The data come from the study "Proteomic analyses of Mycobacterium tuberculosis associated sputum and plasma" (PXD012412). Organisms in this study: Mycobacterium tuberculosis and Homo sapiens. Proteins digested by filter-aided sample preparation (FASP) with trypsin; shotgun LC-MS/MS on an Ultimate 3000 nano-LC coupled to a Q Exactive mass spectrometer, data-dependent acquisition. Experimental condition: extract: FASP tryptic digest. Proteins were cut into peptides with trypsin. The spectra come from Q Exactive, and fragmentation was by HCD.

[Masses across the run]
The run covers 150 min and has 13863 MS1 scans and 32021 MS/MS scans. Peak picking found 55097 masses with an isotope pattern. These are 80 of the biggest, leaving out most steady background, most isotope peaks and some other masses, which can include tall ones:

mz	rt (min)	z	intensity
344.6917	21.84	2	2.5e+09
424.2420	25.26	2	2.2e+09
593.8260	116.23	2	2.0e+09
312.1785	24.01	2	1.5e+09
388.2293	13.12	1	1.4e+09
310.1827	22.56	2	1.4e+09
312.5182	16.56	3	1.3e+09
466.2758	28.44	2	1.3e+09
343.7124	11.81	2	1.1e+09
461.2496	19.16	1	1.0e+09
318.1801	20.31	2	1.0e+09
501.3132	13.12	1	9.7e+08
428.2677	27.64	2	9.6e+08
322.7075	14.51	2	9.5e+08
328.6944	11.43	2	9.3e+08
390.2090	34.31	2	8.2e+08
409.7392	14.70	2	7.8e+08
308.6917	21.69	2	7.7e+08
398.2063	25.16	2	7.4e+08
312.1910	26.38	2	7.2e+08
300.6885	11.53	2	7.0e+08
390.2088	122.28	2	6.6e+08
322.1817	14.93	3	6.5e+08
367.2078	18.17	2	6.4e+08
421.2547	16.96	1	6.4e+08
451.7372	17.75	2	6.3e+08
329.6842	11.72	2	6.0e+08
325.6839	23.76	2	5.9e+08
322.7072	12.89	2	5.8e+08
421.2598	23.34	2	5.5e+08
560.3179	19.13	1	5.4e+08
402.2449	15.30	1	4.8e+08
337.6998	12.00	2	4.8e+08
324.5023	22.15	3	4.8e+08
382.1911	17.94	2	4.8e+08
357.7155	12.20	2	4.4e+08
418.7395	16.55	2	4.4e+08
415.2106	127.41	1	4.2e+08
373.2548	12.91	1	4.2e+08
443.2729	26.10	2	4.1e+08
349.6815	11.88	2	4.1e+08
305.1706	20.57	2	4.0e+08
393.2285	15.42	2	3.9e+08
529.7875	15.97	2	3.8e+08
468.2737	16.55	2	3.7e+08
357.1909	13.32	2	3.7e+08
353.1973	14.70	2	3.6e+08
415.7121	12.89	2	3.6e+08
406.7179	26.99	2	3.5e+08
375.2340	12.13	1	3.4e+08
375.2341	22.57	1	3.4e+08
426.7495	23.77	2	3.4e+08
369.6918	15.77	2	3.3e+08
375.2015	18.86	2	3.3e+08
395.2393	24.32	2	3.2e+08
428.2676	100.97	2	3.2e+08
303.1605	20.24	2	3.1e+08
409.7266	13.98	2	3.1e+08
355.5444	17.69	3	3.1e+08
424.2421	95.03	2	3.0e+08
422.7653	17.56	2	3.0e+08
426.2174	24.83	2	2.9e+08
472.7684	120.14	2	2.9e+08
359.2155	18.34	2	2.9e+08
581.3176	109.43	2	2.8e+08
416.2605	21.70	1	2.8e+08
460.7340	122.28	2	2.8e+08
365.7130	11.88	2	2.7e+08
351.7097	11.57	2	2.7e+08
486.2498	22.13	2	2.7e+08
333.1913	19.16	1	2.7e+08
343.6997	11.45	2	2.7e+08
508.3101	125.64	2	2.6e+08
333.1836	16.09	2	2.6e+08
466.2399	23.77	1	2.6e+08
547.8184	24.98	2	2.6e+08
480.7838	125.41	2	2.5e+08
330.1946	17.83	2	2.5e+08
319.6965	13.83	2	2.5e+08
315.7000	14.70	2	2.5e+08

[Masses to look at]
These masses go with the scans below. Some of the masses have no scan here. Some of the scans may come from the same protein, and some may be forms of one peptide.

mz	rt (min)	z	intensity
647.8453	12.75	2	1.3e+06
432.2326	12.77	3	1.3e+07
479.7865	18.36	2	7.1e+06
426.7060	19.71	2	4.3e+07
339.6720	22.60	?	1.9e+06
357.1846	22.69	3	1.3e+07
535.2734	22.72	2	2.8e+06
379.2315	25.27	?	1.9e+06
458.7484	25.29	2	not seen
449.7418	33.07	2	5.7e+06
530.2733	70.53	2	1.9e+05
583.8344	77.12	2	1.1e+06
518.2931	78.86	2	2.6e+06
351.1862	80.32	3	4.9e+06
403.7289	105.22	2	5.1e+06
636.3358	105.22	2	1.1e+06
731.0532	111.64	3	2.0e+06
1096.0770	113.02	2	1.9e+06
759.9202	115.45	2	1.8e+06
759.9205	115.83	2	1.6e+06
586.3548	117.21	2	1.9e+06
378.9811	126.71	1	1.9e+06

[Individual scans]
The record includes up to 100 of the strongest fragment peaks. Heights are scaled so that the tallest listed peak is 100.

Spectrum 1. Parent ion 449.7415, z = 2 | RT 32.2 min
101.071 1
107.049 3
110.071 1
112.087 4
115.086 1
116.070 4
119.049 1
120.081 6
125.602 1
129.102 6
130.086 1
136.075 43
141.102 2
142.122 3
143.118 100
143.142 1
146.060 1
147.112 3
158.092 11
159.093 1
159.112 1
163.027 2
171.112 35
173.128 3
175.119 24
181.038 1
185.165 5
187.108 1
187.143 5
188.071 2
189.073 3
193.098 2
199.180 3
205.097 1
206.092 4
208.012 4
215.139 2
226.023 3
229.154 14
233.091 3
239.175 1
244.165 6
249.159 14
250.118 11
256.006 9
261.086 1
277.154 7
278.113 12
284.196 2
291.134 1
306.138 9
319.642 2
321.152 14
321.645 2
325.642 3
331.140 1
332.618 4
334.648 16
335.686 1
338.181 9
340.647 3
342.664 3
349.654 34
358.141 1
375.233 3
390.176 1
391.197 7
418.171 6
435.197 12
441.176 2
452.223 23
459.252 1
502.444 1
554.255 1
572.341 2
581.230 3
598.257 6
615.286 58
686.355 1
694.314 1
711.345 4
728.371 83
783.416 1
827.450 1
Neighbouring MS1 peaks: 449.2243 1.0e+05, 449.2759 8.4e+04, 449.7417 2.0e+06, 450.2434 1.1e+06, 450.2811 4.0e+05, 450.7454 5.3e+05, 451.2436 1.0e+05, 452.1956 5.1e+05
Peaks accounted for: 175.119 -> y(1) +R, 338.181 -> y(2) +Y, 452.223 -> y(3) +N, 615.286 -> y(4) +Y, 728.371 -> y(5) +L, 171.112 -> b(2) +AV, 284.196 -> b(3) +L, 158.092 -> y(1)-NH3, 321.152 -> y(2)-NH3, 435.197 -> y(3)-NH3, 598.257 -> y(4)-NH3, 711.345 -> y(5)-NH3, 143.118 -> a(2), 249.159 -> int. LY-CO, 250.118 -> int. YN-CO, 277.154 -> int. LY, 278.113 -> int. YN, 391.197 -> int. LYN, 441.176 -> int. YNY, 554.255 -> int. LYNY, 112.087 -> immonium R-NH3, 136.075 -> immonium Y
Call: AVLYNYR (confidence 99%)
Source protein: Complement C3 (C3, P01024)

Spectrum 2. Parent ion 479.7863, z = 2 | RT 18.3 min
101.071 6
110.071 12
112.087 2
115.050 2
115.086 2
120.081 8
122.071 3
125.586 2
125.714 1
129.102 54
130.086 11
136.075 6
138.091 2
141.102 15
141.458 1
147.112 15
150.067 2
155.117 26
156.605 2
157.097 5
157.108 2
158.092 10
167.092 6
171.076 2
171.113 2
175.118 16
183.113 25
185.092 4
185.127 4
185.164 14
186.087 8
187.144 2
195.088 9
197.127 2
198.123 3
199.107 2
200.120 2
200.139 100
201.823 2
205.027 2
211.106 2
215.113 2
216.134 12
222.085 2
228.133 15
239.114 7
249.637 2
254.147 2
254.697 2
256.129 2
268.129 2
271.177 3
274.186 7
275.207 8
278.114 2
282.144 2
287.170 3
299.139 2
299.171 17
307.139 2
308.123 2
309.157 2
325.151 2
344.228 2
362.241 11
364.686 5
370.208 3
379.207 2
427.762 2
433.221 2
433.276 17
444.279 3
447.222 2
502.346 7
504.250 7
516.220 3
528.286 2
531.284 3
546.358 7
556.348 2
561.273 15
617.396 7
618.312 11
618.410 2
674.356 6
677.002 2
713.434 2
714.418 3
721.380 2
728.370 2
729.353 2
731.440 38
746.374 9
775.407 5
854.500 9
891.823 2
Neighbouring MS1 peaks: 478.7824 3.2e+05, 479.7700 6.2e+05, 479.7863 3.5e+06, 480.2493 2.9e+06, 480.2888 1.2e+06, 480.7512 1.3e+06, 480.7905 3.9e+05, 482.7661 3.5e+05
Peaks accounted for: 147.112 -> y(1) +K, 275.207 -> y(2) +K, 362.241 -> y(3) +S, 433.276 -> y(4) +A, 546.358 -> y(5) +L, 617.396 -> y(6) +A, 731.440 -> y(7) +N, 228.133 -> b(2) +NI, 129.102 -> y(1)-H2O, 130.086 -> y(1)-NH3, 344.228 -> y(3)-H2O, 713.434 -> y(7)-H2O, 714.418 -> y(7)-NH3, 211.106 -> b(2)-NH3, 325.151 -> b(3)-NH3, 200.139 -> a(2), 287.170 -> int. ASK, 299.171 -> int. INA, 370.208 -> int. NALA
Call: NINALASKK (confidence 99%)
Source protein: Complement factor B (CFB, P00751)

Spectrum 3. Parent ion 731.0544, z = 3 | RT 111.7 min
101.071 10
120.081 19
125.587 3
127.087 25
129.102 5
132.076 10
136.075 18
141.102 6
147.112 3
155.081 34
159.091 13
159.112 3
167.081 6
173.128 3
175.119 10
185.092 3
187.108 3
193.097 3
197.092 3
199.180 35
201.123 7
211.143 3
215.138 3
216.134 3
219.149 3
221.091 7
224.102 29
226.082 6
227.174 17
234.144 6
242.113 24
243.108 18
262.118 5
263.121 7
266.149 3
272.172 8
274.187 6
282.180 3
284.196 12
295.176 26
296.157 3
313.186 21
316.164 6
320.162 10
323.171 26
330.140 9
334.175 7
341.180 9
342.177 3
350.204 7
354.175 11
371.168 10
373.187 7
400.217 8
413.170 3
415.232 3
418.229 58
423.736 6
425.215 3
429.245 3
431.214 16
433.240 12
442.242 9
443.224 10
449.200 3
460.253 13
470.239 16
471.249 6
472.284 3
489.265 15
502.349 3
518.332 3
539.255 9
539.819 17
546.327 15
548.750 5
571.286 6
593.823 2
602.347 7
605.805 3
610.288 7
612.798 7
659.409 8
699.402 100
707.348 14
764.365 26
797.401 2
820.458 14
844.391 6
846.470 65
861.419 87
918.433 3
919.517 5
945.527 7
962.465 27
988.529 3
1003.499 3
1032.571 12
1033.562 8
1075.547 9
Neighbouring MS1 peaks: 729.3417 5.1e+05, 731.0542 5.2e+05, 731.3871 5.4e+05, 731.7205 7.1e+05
Peaks accounted for: 175.119 -> y(1) +R, 539.255 -> y(4) +YSN, 610.288 -> y(5) +A, 707.348 -> y(6) +P, 354.175 -> y(6) 2+, 764.365 -> y(7) +G, 861.419 -> y(8) +P, 431.214 -> y(8) 2+, 962.465 -> y(9) +T, 1075.547 -> y(10) +I, 227.174 -> b(2) +II, 284.196 -> b(3) +G, 546.327 -> b(5) +YV, 659.409 -> b(6) +I, 844.391 -> y(8)-NH3, 429.245 -> b(4)-H2O, 199.180 -> a(2), 518.332 -> a(5), 320.162 -> int. GYV, 323.171 -> int. PGPA, 330.140 -> int. SNQ, 334.175 -> int. IGY, 371.168 -> int. NQQ, 433.240 -> int. IGYV, 443.224 -> int. ISNQ, 101.071 -> immonium Q, 136.075 -> immonium Y
Call: IIGYVISNQQITPGPAYSNR (confidence 99%)
Source protein: Cell adhesion molecule CEACAM8 (CEACAM8, P31997)

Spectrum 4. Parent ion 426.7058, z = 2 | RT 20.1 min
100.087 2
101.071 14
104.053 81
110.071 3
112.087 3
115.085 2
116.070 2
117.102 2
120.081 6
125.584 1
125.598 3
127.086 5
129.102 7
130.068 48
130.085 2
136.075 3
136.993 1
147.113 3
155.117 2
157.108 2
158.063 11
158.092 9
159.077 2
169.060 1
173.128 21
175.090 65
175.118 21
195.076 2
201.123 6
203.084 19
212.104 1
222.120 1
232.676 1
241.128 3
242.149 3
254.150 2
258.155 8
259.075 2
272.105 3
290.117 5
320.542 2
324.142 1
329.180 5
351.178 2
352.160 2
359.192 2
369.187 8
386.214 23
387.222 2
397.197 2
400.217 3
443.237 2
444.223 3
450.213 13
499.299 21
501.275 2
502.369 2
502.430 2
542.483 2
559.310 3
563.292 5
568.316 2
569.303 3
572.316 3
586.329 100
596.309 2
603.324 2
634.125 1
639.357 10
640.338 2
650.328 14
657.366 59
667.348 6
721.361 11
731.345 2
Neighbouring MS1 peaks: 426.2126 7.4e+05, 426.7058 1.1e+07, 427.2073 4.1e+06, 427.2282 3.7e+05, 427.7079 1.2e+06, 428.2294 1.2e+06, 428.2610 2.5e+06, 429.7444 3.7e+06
Peaks accounted for: 175.118 -> y(1) +R, 450.213 -> y(3) +QM[Oxidation], 563.292 -> y(4) +L, 650.328 -> y(5) +S, 721.361 -> y(6) +A, 203.084 -> b(2) +MA, 290.117 -> b(3) +S, 157.108 -> y(1)-H2O, 158.092 -> y(1)-NH3, 258.155 -> y(2)-CH4SO, 386.214 -> y(3)-CH4SO, 499.299 -> y(4)-CH4SO, 586.329 -> y(5)-CH4SO, 657.366 -> y(6)-CH4SO, 272.105 -> b(3)-H2O, 175.090 -> a(2), 329.180 -> int. SLQ, 400.217 -> int. ASLQ, 101.071 -> immonium Q, 104.053 -> immonium M, 112.087 -> immonium R-NH3
Call: MASLQM[Oxidation]R (confidence 98%)
Source protein: Myeloblastin (PRTN3, P24158)

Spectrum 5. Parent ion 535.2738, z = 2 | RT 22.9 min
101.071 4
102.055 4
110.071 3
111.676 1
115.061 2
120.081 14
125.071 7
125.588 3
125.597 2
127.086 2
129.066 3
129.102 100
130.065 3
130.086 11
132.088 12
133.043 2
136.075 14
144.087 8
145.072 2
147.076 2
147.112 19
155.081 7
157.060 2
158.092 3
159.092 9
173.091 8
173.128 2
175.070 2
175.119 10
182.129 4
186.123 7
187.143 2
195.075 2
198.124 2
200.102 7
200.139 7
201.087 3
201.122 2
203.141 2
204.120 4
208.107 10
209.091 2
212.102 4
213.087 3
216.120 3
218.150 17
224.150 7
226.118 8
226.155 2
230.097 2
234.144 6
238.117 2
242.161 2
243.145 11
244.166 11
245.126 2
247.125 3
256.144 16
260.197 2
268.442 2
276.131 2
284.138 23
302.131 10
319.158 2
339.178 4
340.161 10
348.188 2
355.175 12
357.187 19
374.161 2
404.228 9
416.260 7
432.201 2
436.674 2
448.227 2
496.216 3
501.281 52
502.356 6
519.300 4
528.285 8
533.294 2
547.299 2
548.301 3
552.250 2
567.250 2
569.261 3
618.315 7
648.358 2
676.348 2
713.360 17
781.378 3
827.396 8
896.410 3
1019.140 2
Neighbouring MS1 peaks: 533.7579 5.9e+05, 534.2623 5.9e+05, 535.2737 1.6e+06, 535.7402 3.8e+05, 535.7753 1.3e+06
Peaks accounted for: 147.112 -> y(1) +K, 218.150 -> y(2) +A, 404.228 -> y(3) +W, 501.281 -> y(4) +P, 713.360 -> y(6) +PD, 827.396 -> y(7) +N, 243.145 -> b(3) +GGK, 357.187 -> b(4) +N, 569.261 -> b(6) +PD, 129.102 -> y(1)-H2O, 130.086 -> y(1)-NH3, 200.139 -> y(2)-H2O, 201.122 -> y(2)-NH3, 226.118 -> b(3)-NH3, 339.178 -> b(4)-H2O, 340.161 -> b(4)-NH3, 276.131 -> b(6)-H2O 2+, 355.175 -> int. PWA, 496.216 -> int. PDPW, 567.250 -> int. PDPWA, 159.092 -> immonium W
Call: GGKNPDPWAK (confidence 99%)
Source protein: Serotransferrin (TF, P02787)

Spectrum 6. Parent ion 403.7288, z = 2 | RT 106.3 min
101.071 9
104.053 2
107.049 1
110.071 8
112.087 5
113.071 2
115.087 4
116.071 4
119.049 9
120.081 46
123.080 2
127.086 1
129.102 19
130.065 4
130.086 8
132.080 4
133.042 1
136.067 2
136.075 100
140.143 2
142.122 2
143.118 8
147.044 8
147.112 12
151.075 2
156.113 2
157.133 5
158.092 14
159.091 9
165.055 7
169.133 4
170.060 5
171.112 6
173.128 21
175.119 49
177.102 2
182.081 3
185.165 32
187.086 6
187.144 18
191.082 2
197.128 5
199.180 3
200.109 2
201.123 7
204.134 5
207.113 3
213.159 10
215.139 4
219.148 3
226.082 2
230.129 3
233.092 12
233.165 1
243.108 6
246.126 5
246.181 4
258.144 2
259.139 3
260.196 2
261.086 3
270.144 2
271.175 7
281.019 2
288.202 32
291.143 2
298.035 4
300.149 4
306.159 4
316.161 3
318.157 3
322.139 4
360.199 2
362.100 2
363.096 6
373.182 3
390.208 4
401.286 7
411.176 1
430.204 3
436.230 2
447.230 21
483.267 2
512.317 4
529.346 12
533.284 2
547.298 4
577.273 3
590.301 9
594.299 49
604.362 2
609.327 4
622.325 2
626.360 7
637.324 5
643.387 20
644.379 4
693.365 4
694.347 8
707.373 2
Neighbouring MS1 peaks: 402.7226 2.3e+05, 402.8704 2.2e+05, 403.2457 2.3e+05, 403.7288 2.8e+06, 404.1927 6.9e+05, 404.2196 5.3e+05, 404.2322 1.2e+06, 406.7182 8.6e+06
Peaks accounted for: 175.119 -> y(1) +R, 360.199 -> y(3) +AN, 447.230 -> y(4) +S, 594.299 -> y(5) +F, 213.159 -> b(2) +VL, 158.092 -> y(1)-NH3, 430.204 -> y(4)-NH3, 577.273 -> y(5)-NH3, 185.165 -> a(2), 112.087 -> immonium R-NH3, 120.081 -> immonium F
Call: VLFSANR (confidence 95%)
Source protein: Uncharacterized protein IDI2-AS1 (IDI2-AS1, Q9NZ38)

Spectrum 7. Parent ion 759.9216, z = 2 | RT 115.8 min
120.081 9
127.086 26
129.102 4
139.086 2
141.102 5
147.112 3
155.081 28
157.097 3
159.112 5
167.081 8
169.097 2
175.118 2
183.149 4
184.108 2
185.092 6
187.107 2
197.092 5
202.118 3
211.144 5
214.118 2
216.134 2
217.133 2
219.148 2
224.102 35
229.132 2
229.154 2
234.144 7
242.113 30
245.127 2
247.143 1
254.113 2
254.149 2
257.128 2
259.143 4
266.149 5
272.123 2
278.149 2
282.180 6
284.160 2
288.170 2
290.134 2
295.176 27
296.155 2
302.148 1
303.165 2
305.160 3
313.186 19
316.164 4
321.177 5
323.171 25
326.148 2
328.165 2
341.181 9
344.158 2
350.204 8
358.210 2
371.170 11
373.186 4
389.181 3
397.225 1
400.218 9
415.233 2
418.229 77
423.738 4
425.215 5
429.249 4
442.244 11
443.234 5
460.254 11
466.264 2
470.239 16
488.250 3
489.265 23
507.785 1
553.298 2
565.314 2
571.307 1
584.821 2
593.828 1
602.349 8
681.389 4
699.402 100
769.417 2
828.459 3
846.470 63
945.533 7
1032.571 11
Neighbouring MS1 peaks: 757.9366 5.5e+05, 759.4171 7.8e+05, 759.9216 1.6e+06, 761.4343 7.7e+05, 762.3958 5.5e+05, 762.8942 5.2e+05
Peaks accounted for: 175.118 -> y(1) +R, 846.470 -> y(6), 423.738 -> y(6) 2+, 945.533 -> y(7) +V, 1032.571 -> y(8) +S, 302.148 -> b(3) +FGP, 415.233 -> b(4) +L, 507.785 -> y(8)-H2O 2+, 397.225 -> b(4)-H2O, 120.081 -> immonium F
Call: FGPLASVKIM[Oxidation]WPR as its M+1 isotope (confidence 25%)
Source protein: U2 snRNP-associated SURP motif-containing protein (U2SURP, O15042), if the peptide is right

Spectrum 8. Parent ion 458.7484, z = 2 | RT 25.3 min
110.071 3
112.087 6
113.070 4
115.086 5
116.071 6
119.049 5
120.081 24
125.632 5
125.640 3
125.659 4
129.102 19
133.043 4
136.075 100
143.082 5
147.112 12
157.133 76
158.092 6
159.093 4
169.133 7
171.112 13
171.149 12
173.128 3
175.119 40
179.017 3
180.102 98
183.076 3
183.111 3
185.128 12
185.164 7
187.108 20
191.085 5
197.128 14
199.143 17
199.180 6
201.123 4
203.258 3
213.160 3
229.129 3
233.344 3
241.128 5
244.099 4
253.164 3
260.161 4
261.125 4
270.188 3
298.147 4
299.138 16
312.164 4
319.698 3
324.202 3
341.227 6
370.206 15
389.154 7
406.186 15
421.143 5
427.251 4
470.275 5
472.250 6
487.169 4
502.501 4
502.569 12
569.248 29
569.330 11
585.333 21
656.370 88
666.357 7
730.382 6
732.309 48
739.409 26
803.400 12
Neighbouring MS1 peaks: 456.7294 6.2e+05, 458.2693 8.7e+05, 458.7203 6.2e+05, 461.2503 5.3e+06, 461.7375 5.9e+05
Peaks accounted for: 187.108 -> y(2) +PA, 472.250 -> y(4) +RE, 585.333 -> y(5) +L, 656.370 -> y(6) +A, 803.400 -> y(7) +M[Oxidation], 261.125 -> b(2) +LM[Oxidation], 730.382 -> b(6), 739.409 -> y(7)-CH4SO, 197.128 -> b(2)-CH4SO, 112.087 -> immonium R-NH3
Call: LM[Oxidation]ALREPA (confidence 99%)
Source protein: Immunoglobulin delta heavy chain (P0DOX3) (or a close relative)

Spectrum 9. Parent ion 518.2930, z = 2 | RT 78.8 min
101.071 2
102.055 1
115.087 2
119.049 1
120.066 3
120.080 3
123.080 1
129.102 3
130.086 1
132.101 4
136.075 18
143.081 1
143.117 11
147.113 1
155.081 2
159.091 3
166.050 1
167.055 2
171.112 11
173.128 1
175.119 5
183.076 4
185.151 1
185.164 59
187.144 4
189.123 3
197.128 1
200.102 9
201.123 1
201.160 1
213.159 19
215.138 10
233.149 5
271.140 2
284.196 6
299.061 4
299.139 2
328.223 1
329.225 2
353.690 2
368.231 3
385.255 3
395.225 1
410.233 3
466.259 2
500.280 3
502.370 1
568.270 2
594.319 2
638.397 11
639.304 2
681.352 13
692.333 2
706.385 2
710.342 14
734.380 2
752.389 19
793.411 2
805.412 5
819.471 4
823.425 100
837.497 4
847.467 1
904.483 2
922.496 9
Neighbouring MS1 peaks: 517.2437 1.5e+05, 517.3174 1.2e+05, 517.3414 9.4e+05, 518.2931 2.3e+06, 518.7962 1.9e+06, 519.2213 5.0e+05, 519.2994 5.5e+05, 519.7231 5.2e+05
Peaks accounted for: 147.113 -> y(1) +K, 639.304 -> y(7), 710.342 -> y(8) +A, 823.425 -> y(9) +L, 922.496 -> y(10) +V, 213.159 -> b(2) +IV, 129.102 -> y(1)-H2O, 130.086 -> y(1)-NH3, 692.333 -> y(8)-H2O, 805.412 -> y(9)-H2O, 904.483 -> y(10)-H2O, 185.164 -> a(2), 115.087 -> int. AA-CO, 143.081 -> int. AA, 143.117 -> int. AV-CO, 171.112 -> int. AV, 284.196 -> int. VLA
Call: IVLAGDAAVGK plus a sodium ion in place of a proton (+21.982 Da), site not determined (confidence 90%)
Source protein: Ras and EF-hand domain-containing protein (RASEF, Q8IZ41)

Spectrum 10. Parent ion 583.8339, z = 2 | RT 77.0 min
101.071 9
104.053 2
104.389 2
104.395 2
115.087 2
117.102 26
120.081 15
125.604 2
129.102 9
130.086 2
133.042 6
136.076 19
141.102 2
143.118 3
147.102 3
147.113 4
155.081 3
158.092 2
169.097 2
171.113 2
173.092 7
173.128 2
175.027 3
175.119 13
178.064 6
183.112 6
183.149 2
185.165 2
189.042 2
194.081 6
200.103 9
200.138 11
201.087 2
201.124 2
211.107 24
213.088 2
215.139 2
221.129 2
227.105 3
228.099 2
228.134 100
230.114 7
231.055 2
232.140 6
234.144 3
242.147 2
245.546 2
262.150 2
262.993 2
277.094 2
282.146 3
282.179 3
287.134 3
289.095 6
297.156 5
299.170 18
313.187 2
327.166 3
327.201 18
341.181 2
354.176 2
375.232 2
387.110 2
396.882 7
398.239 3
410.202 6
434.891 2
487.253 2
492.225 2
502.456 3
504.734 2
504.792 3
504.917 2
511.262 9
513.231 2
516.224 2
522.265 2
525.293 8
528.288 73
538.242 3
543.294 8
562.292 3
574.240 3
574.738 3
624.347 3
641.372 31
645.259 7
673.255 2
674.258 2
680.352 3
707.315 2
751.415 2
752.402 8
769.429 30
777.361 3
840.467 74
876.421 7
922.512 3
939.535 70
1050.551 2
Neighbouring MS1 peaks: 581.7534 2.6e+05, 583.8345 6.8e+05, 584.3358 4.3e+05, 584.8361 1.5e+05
Peaks accounted for: 175.119 -> y(1) +R, 232.140 -> y(2) +G, 528.288 -> y(5) +PAQ, 641.372 -> y(6) +L, 769.429 -> y(7) +Q, 840.467 -> y(8) +A, 939.535 -> y(9) +V, 228.134 -> b(2) +VQ, 327.201 -> b(3) +V, 398.239 -> b(4) +A, 158.092 -> y(1)-NH3, 511.262 -> y(5)-NH3, 624.347 -> y(6)-NH3, 752.402 -> y(7)-NH3, 922.512 -> y(9)-NH3, 211.107 -> b(2)-NH3, 200.138 -> a(2), 141.102 -> int. PA-CO, 143.118 -> int. VA-CO, 169.097 -> int. PA, 171.113 -> int. VA, 200.103 -> int. AQ, 242.147 -> int. QL, 282.179 -> int. LPA, 297.156 -> int. PAQ, 299.170 -> int. QVA, 313.187 -> int. AQL, 354.176 -> int. PAQG, 101.071 -> immonium Q
Call: VQVAQLPAQGR (confidence 99%)
Source protein: Neutrophil elastase (ELANE, P08246)

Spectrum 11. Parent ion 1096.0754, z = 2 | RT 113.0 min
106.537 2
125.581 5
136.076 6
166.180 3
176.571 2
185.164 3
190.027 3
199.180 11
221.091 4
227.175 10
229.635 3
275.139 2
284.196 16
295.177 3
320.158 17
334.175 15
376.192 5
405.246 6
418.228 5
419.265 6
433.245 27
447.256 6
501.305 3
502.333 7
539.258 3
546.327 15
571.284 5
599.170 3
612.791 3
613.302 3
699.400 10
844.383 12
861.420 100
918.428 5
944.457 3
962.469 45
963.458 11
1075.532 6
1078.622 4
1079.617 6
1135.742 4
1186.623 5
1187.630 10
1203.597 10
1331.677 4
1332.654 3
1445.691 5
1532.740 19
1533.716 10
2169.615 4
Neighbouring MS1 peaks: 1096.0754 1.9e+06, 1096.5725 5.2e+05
The same neutral mass as scan 3, in a different charge state. Shared peaks include scan 3's b(2), b(3), b(5), y(4), y(8), y(9) and y(10).
Peaks accounted for: 376.192 -> y(3) +SNR, 539.258 -> y(4) +Y, 861.420 -> y(8), 962.469 -> y(9) +T, 1075.532 -> y(10) +I, 1203.597 -> y(11) +Q, 1331.677 -> y(12) +Q, 1445.691 -> y(13) +N, 1532.740 -> y(14) +S, 227.175 -> b(2) +II, 284.196 -> b(3) +G, 447.256 -> b(4) +Y, 546.327 -> b(5) +V, 844.383 -> y(8)-NH3, 944.457 -> y(9)-H2O, 199.180 -> a(2), 419.265 -> a(4), 221.091 -> int. GY, 320.158 -> int. GYV, 334.175 -> int. IGY, 433.245 -> int. IGYV, 136.076 -> immonium Y
Call: IIGYVISNQQITPGPAYSNR (confidence 99%)
Source protein: Cell adhesion molecule CEACAM8 (CEACAM8, P31997)

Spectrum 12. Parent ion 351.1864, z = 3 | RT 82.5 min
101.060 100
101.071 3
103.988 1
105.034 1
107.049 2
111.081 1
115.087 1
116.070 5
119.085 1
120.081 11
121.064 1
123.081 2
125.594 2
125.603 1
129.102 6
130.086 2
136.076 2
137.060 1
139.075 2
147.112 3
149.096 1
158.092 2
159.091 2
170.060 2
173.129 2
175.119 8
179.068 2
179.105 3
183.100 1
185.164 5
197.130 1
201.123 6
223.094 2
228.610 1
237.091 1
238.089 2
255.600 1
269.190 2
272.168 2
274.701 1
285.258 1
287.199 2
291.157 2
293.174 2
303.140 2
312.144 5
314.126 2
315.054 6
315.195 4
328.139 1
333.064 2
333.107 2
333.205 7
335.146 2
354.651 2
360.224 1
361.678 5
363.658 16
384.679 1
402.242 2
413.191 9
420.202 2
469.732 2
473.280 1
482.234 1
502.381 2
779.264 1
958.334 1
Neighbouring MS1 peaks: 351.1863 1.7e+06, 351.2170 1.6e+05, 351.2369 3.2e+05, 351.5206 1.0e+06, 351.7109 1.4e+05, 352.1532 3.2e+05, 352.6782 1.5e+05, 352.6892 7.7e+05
Peaks accounted for: 147.112 -> y(1) +K, 328.139 -> y(7) 2+, 363.658 -> y(8) 2+ +A, 420.202 -> y(9) 2+ +L, 469.732 -> y(10) 2+ +V, 129.102 -> y(1)-H2O, 130.086 -> y(1)-NH3, 354.651 -> y(8)-H2O 2+, 185.164 -> a(2)
Call: IVLAGDAAVGK and a calcium ion in place of two protons (+37.947 Da), position not fixed by the fragments (confidence 40%)
Source protein: Ras and EF-hand domain-containing protein (RASEF, Q8IZ41), if the peptide is right

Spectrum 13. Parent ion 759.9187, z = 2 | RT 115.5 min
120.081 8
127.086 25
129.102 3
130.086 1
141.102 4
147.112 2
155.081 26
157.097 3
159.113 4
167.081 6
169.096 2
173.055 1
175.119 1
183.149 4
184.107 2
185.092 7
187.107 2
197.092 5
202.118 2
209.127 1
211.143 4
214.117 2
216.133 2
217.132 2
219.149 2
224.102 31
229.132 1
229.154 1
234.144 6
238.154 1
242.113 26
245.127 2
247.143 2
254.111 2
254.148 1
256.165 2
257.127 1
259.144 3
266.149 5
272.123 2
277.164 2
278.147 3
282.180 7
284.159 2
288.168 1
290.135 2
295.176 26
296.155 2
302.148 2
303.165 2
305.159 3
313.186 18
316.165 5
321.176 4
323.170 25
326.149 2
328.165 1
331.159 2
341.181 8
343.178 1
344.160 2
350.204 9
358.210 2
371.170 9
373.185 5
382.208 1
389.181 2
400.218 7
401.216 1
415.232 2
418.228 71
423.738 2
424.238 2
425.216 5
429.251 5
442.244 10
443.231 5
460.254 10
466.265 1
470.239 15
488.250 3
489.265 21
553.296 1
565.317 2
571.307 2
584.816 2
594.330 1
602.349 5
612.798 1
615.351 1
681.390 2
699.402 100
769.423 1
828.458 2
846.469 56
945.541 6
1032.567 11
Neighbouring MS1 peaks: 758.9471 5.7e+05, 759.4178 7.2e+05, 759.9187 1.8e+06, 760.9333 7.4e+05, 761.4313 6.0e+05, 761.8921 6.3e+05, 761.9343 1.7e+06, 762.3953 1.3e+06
Peaks accounted for: 175.119 -> y(1) +R, 846.469 -> y(6), 423.738 -> y(6) 2+, 945.541 -> y(7) +V, 1032.567 -> y(8) +S, 302.148 -> b(3) +FGP, 415.232 -> b(4) +L, 120.081 -> immonium F, 424.238 -> y(6) 2+ iso1
Call: FGPLASVKIM[Oxidation]WPR as its M+1 isotope (confidence 30%)
Source protein: U2 snRNP-associated SURP motif-containing protein (U2SURP, O15042), if the peptide is right

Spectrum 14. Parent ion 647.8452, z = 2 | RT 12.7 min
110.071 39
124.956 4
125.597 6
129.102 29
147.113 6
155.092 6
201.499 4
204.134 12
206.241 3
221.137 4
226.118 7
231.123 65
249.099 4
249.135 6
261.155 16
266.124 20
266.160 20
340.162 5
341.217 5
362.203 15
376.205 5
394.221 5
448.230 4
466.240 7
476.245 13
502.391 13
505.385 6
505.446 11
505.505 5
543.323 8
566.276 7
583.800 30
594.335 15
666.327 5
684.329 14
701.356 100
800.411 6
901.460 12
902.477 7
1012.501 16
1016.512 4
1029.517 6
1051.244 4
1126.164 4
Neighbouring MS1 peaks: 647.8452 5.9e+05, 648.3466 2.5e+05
Peaks accounted for: 147.113 -> y(1) +K, 204.134 -> y(2) +G, 261.155 -> y(3) +G, 362.203 -> y(4) +T, 476.245 -> y(5) +N, 701.356 -> y(7) +PQ, 583.800 -> y(11) 2+, 266.160 -> b(2) +KH, 394.221 -> b(3) +Q, 594.335 -> b(5) +TV, 129.102 -> y(1)-H2O, 684.329 -> y(7)-NH3, 1012.501 -> y(10)-NH3, 249.135 -> b(2)-NH3, 376.205 -> b(3)-H2O, 566.276 -> b(11)-NH3 2+, 226.118 -> int. PQ, 266.124 -> int. HQ, 340.162 -> int. PQN, 466.240 -> int. HQTV, 110.071 -> immonium H
Call: KHQTVPQNTGGK (confidence 99%)
Source protein: Serotransferrin (TF, P02787)

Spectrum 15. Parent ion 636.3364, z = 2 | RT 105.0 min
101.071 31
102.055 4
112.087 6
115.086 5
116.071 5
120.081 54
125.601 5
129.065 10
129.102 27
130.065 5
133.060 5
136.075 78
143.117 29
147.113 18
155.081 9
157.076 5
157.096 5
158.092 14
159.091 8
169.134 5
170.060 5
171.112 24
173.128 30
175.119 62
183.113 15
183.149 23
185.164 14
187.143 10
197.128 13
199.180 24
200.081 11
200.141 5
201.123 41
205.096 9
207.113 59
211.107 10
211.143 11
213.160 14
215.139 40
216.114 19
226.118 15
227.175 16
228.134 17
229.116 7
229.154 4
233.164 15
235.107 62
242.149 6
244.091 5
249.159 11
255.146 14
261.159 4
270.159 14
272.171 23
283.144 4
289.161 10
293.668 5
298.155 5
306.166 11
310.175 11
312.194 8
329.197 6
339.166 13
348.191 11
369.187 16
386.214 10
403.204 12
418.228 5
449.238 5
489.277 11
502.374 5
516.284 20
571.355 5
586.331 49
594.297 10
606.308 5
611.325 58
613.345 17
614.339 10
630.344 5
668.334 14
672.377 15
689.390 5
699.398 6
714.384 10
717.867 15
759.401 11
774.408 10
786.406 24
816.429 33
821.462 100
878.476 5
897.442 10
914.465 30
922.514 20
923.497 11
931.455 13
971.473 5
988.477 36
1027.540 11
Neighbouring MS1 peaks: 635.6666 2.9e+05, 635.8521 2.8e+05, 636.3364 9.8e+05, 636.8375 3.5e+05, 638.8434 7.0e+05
Peaks accounted for: 175.119 -> y(1) +R, 289.161 -> y(2) +N, 403.204 -> y(3) +N, 516.284 -> y(4) +L, 672.377 -> y(6) +GV, 759.401 -> y(7) +S, 816.429 -> y(8) +G, 931.455 -> y(9) +D, 988.477 -> y(10) +G, 171.112 -> b(2) +LG, 158.092 -> y(1)-NH3, 143.117 -> a(2), 112.087 -> immonium R-NH3
Call: LGLGDGSGVLNNR (confidence 99%)
Source protein: Adhesion G protein-coupled receptor G3 (ADGRG3, Q86Y34)

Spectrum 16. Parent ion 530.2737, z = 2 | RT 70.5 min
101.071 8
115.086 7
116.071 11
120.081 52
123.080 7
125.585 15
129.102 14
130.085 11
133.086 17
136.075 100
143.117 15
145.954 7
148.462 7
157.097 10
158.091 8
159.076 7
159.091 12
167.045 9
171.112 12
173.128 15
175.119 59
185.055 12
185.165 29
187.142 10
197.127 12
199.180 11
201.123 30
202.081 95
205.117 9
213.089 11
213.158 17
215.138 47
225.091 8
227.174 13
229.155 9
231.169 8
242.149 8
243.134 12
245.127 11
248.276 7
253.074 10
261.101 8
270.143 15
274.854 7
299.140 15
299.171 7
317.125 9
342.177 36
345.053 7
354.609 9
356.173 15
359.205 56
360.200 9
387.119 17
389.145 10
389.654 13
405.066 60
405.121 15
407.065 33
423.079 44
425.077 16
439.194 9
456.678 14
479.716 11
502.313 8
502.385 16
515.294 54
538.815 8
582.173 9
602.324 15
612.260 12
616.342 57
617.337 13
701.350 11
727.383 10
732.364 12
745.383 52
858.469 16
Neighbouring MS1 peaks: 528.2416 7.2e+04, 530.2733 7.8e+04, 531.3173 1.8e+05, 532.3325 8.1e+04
Peaks accounted for: 175.119 -> y(1) +R, 359.205 -> y(3) +PS, 515.294 -> y(5) +GV, 616.342 -> y(6) +T, 745.383 -> y(7) +E, 858.469 -> y(8) +L, 202.081 -> b(2) +SN, 701.350 -> b(7), 158.091 -> y(1)-NH3, 245.127 -> y(2)-NH3, 342.177 -> y(3)-NH3, 727.383 -> y(7)-H2O, 185.055 -> b(2)-NH3
Call: SNLETGVPSR (confidence 99%)
Source protein: Immunoglobulin kappa variable 1-33 (IGKV1-33, P01594)

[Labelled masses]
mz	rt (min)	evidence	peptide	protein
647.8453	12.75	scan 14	KHQTVPQNTGGK	TF
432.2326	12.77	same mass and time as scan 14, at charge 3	KHQTVPQNTGGK	TF
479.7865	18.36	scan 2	NINALASKK	CFB
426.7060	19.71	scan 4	MASLQM[Oxidation]R	PRTN3
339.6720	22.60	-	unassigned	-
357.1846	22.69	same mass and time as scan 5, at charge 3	GGKNPDPWAK	TF
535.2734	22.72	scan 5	GGKNPDPWAK	TF
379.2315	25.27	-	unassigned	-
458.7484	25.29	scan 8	LM[Oxidation]ALREPA	Immunoglobulin delta heavy chain (P0DOX3) (or a close relative)
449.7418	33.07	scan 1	AVLYNYR	C3
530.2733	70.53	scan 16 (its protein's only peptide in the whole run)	SNLETGVPSR	IGKV1-33 (rests on one peptide)
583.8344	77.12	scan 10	VQVAQLPAQGR	ELANE
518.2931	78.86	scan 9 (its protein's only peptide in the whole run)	IVLAGDAAVGK + a sodium ion in place of a proton (+21.982 Da) (site open)	RASEF (rests on one peptide)
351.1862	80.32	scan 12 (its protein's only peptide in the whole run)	IVLAGDAAVGK plus a calcium ion in place of two protons (+37.947 Da), site not determined (only a guess)	RASEF, if the peptide is right (rests on one peptide)
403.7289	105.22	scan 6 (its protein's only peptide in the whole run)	VLFSANR	IDI2-AS1 (rests on one peptide)
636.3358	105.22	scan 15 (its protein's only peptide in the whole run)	LGLGDGSGVLNNR	ADGRG3 (rests on one peptide)
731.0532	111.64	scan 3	IIGYVISNQQITPGPAYSNR	CEACAM8
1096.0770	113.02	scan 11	IIGYVISNQQITPGPAYSNR	CEACAM8
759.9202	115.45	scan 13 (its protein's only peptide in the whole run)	FGPLASVKIM[Oxidation]WPR as its M+1 isotope (only a guess)	U2SURP, if the peptide is right (rests on one peptide)
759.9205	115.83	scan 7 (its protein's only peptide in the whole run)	FGPLASVKIM[Oxidation]WPR as its M+1 isotope (only a guess)	U2SURP, if the peptide is right (rests on one peptide)
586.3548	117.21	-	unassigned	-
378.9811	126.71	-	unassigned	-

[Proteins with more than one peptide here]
- Scans 5 and 14: 2 peptides of Serotransferrin (TF, P02787). These scans cover residues 553-571 of its 698 residues.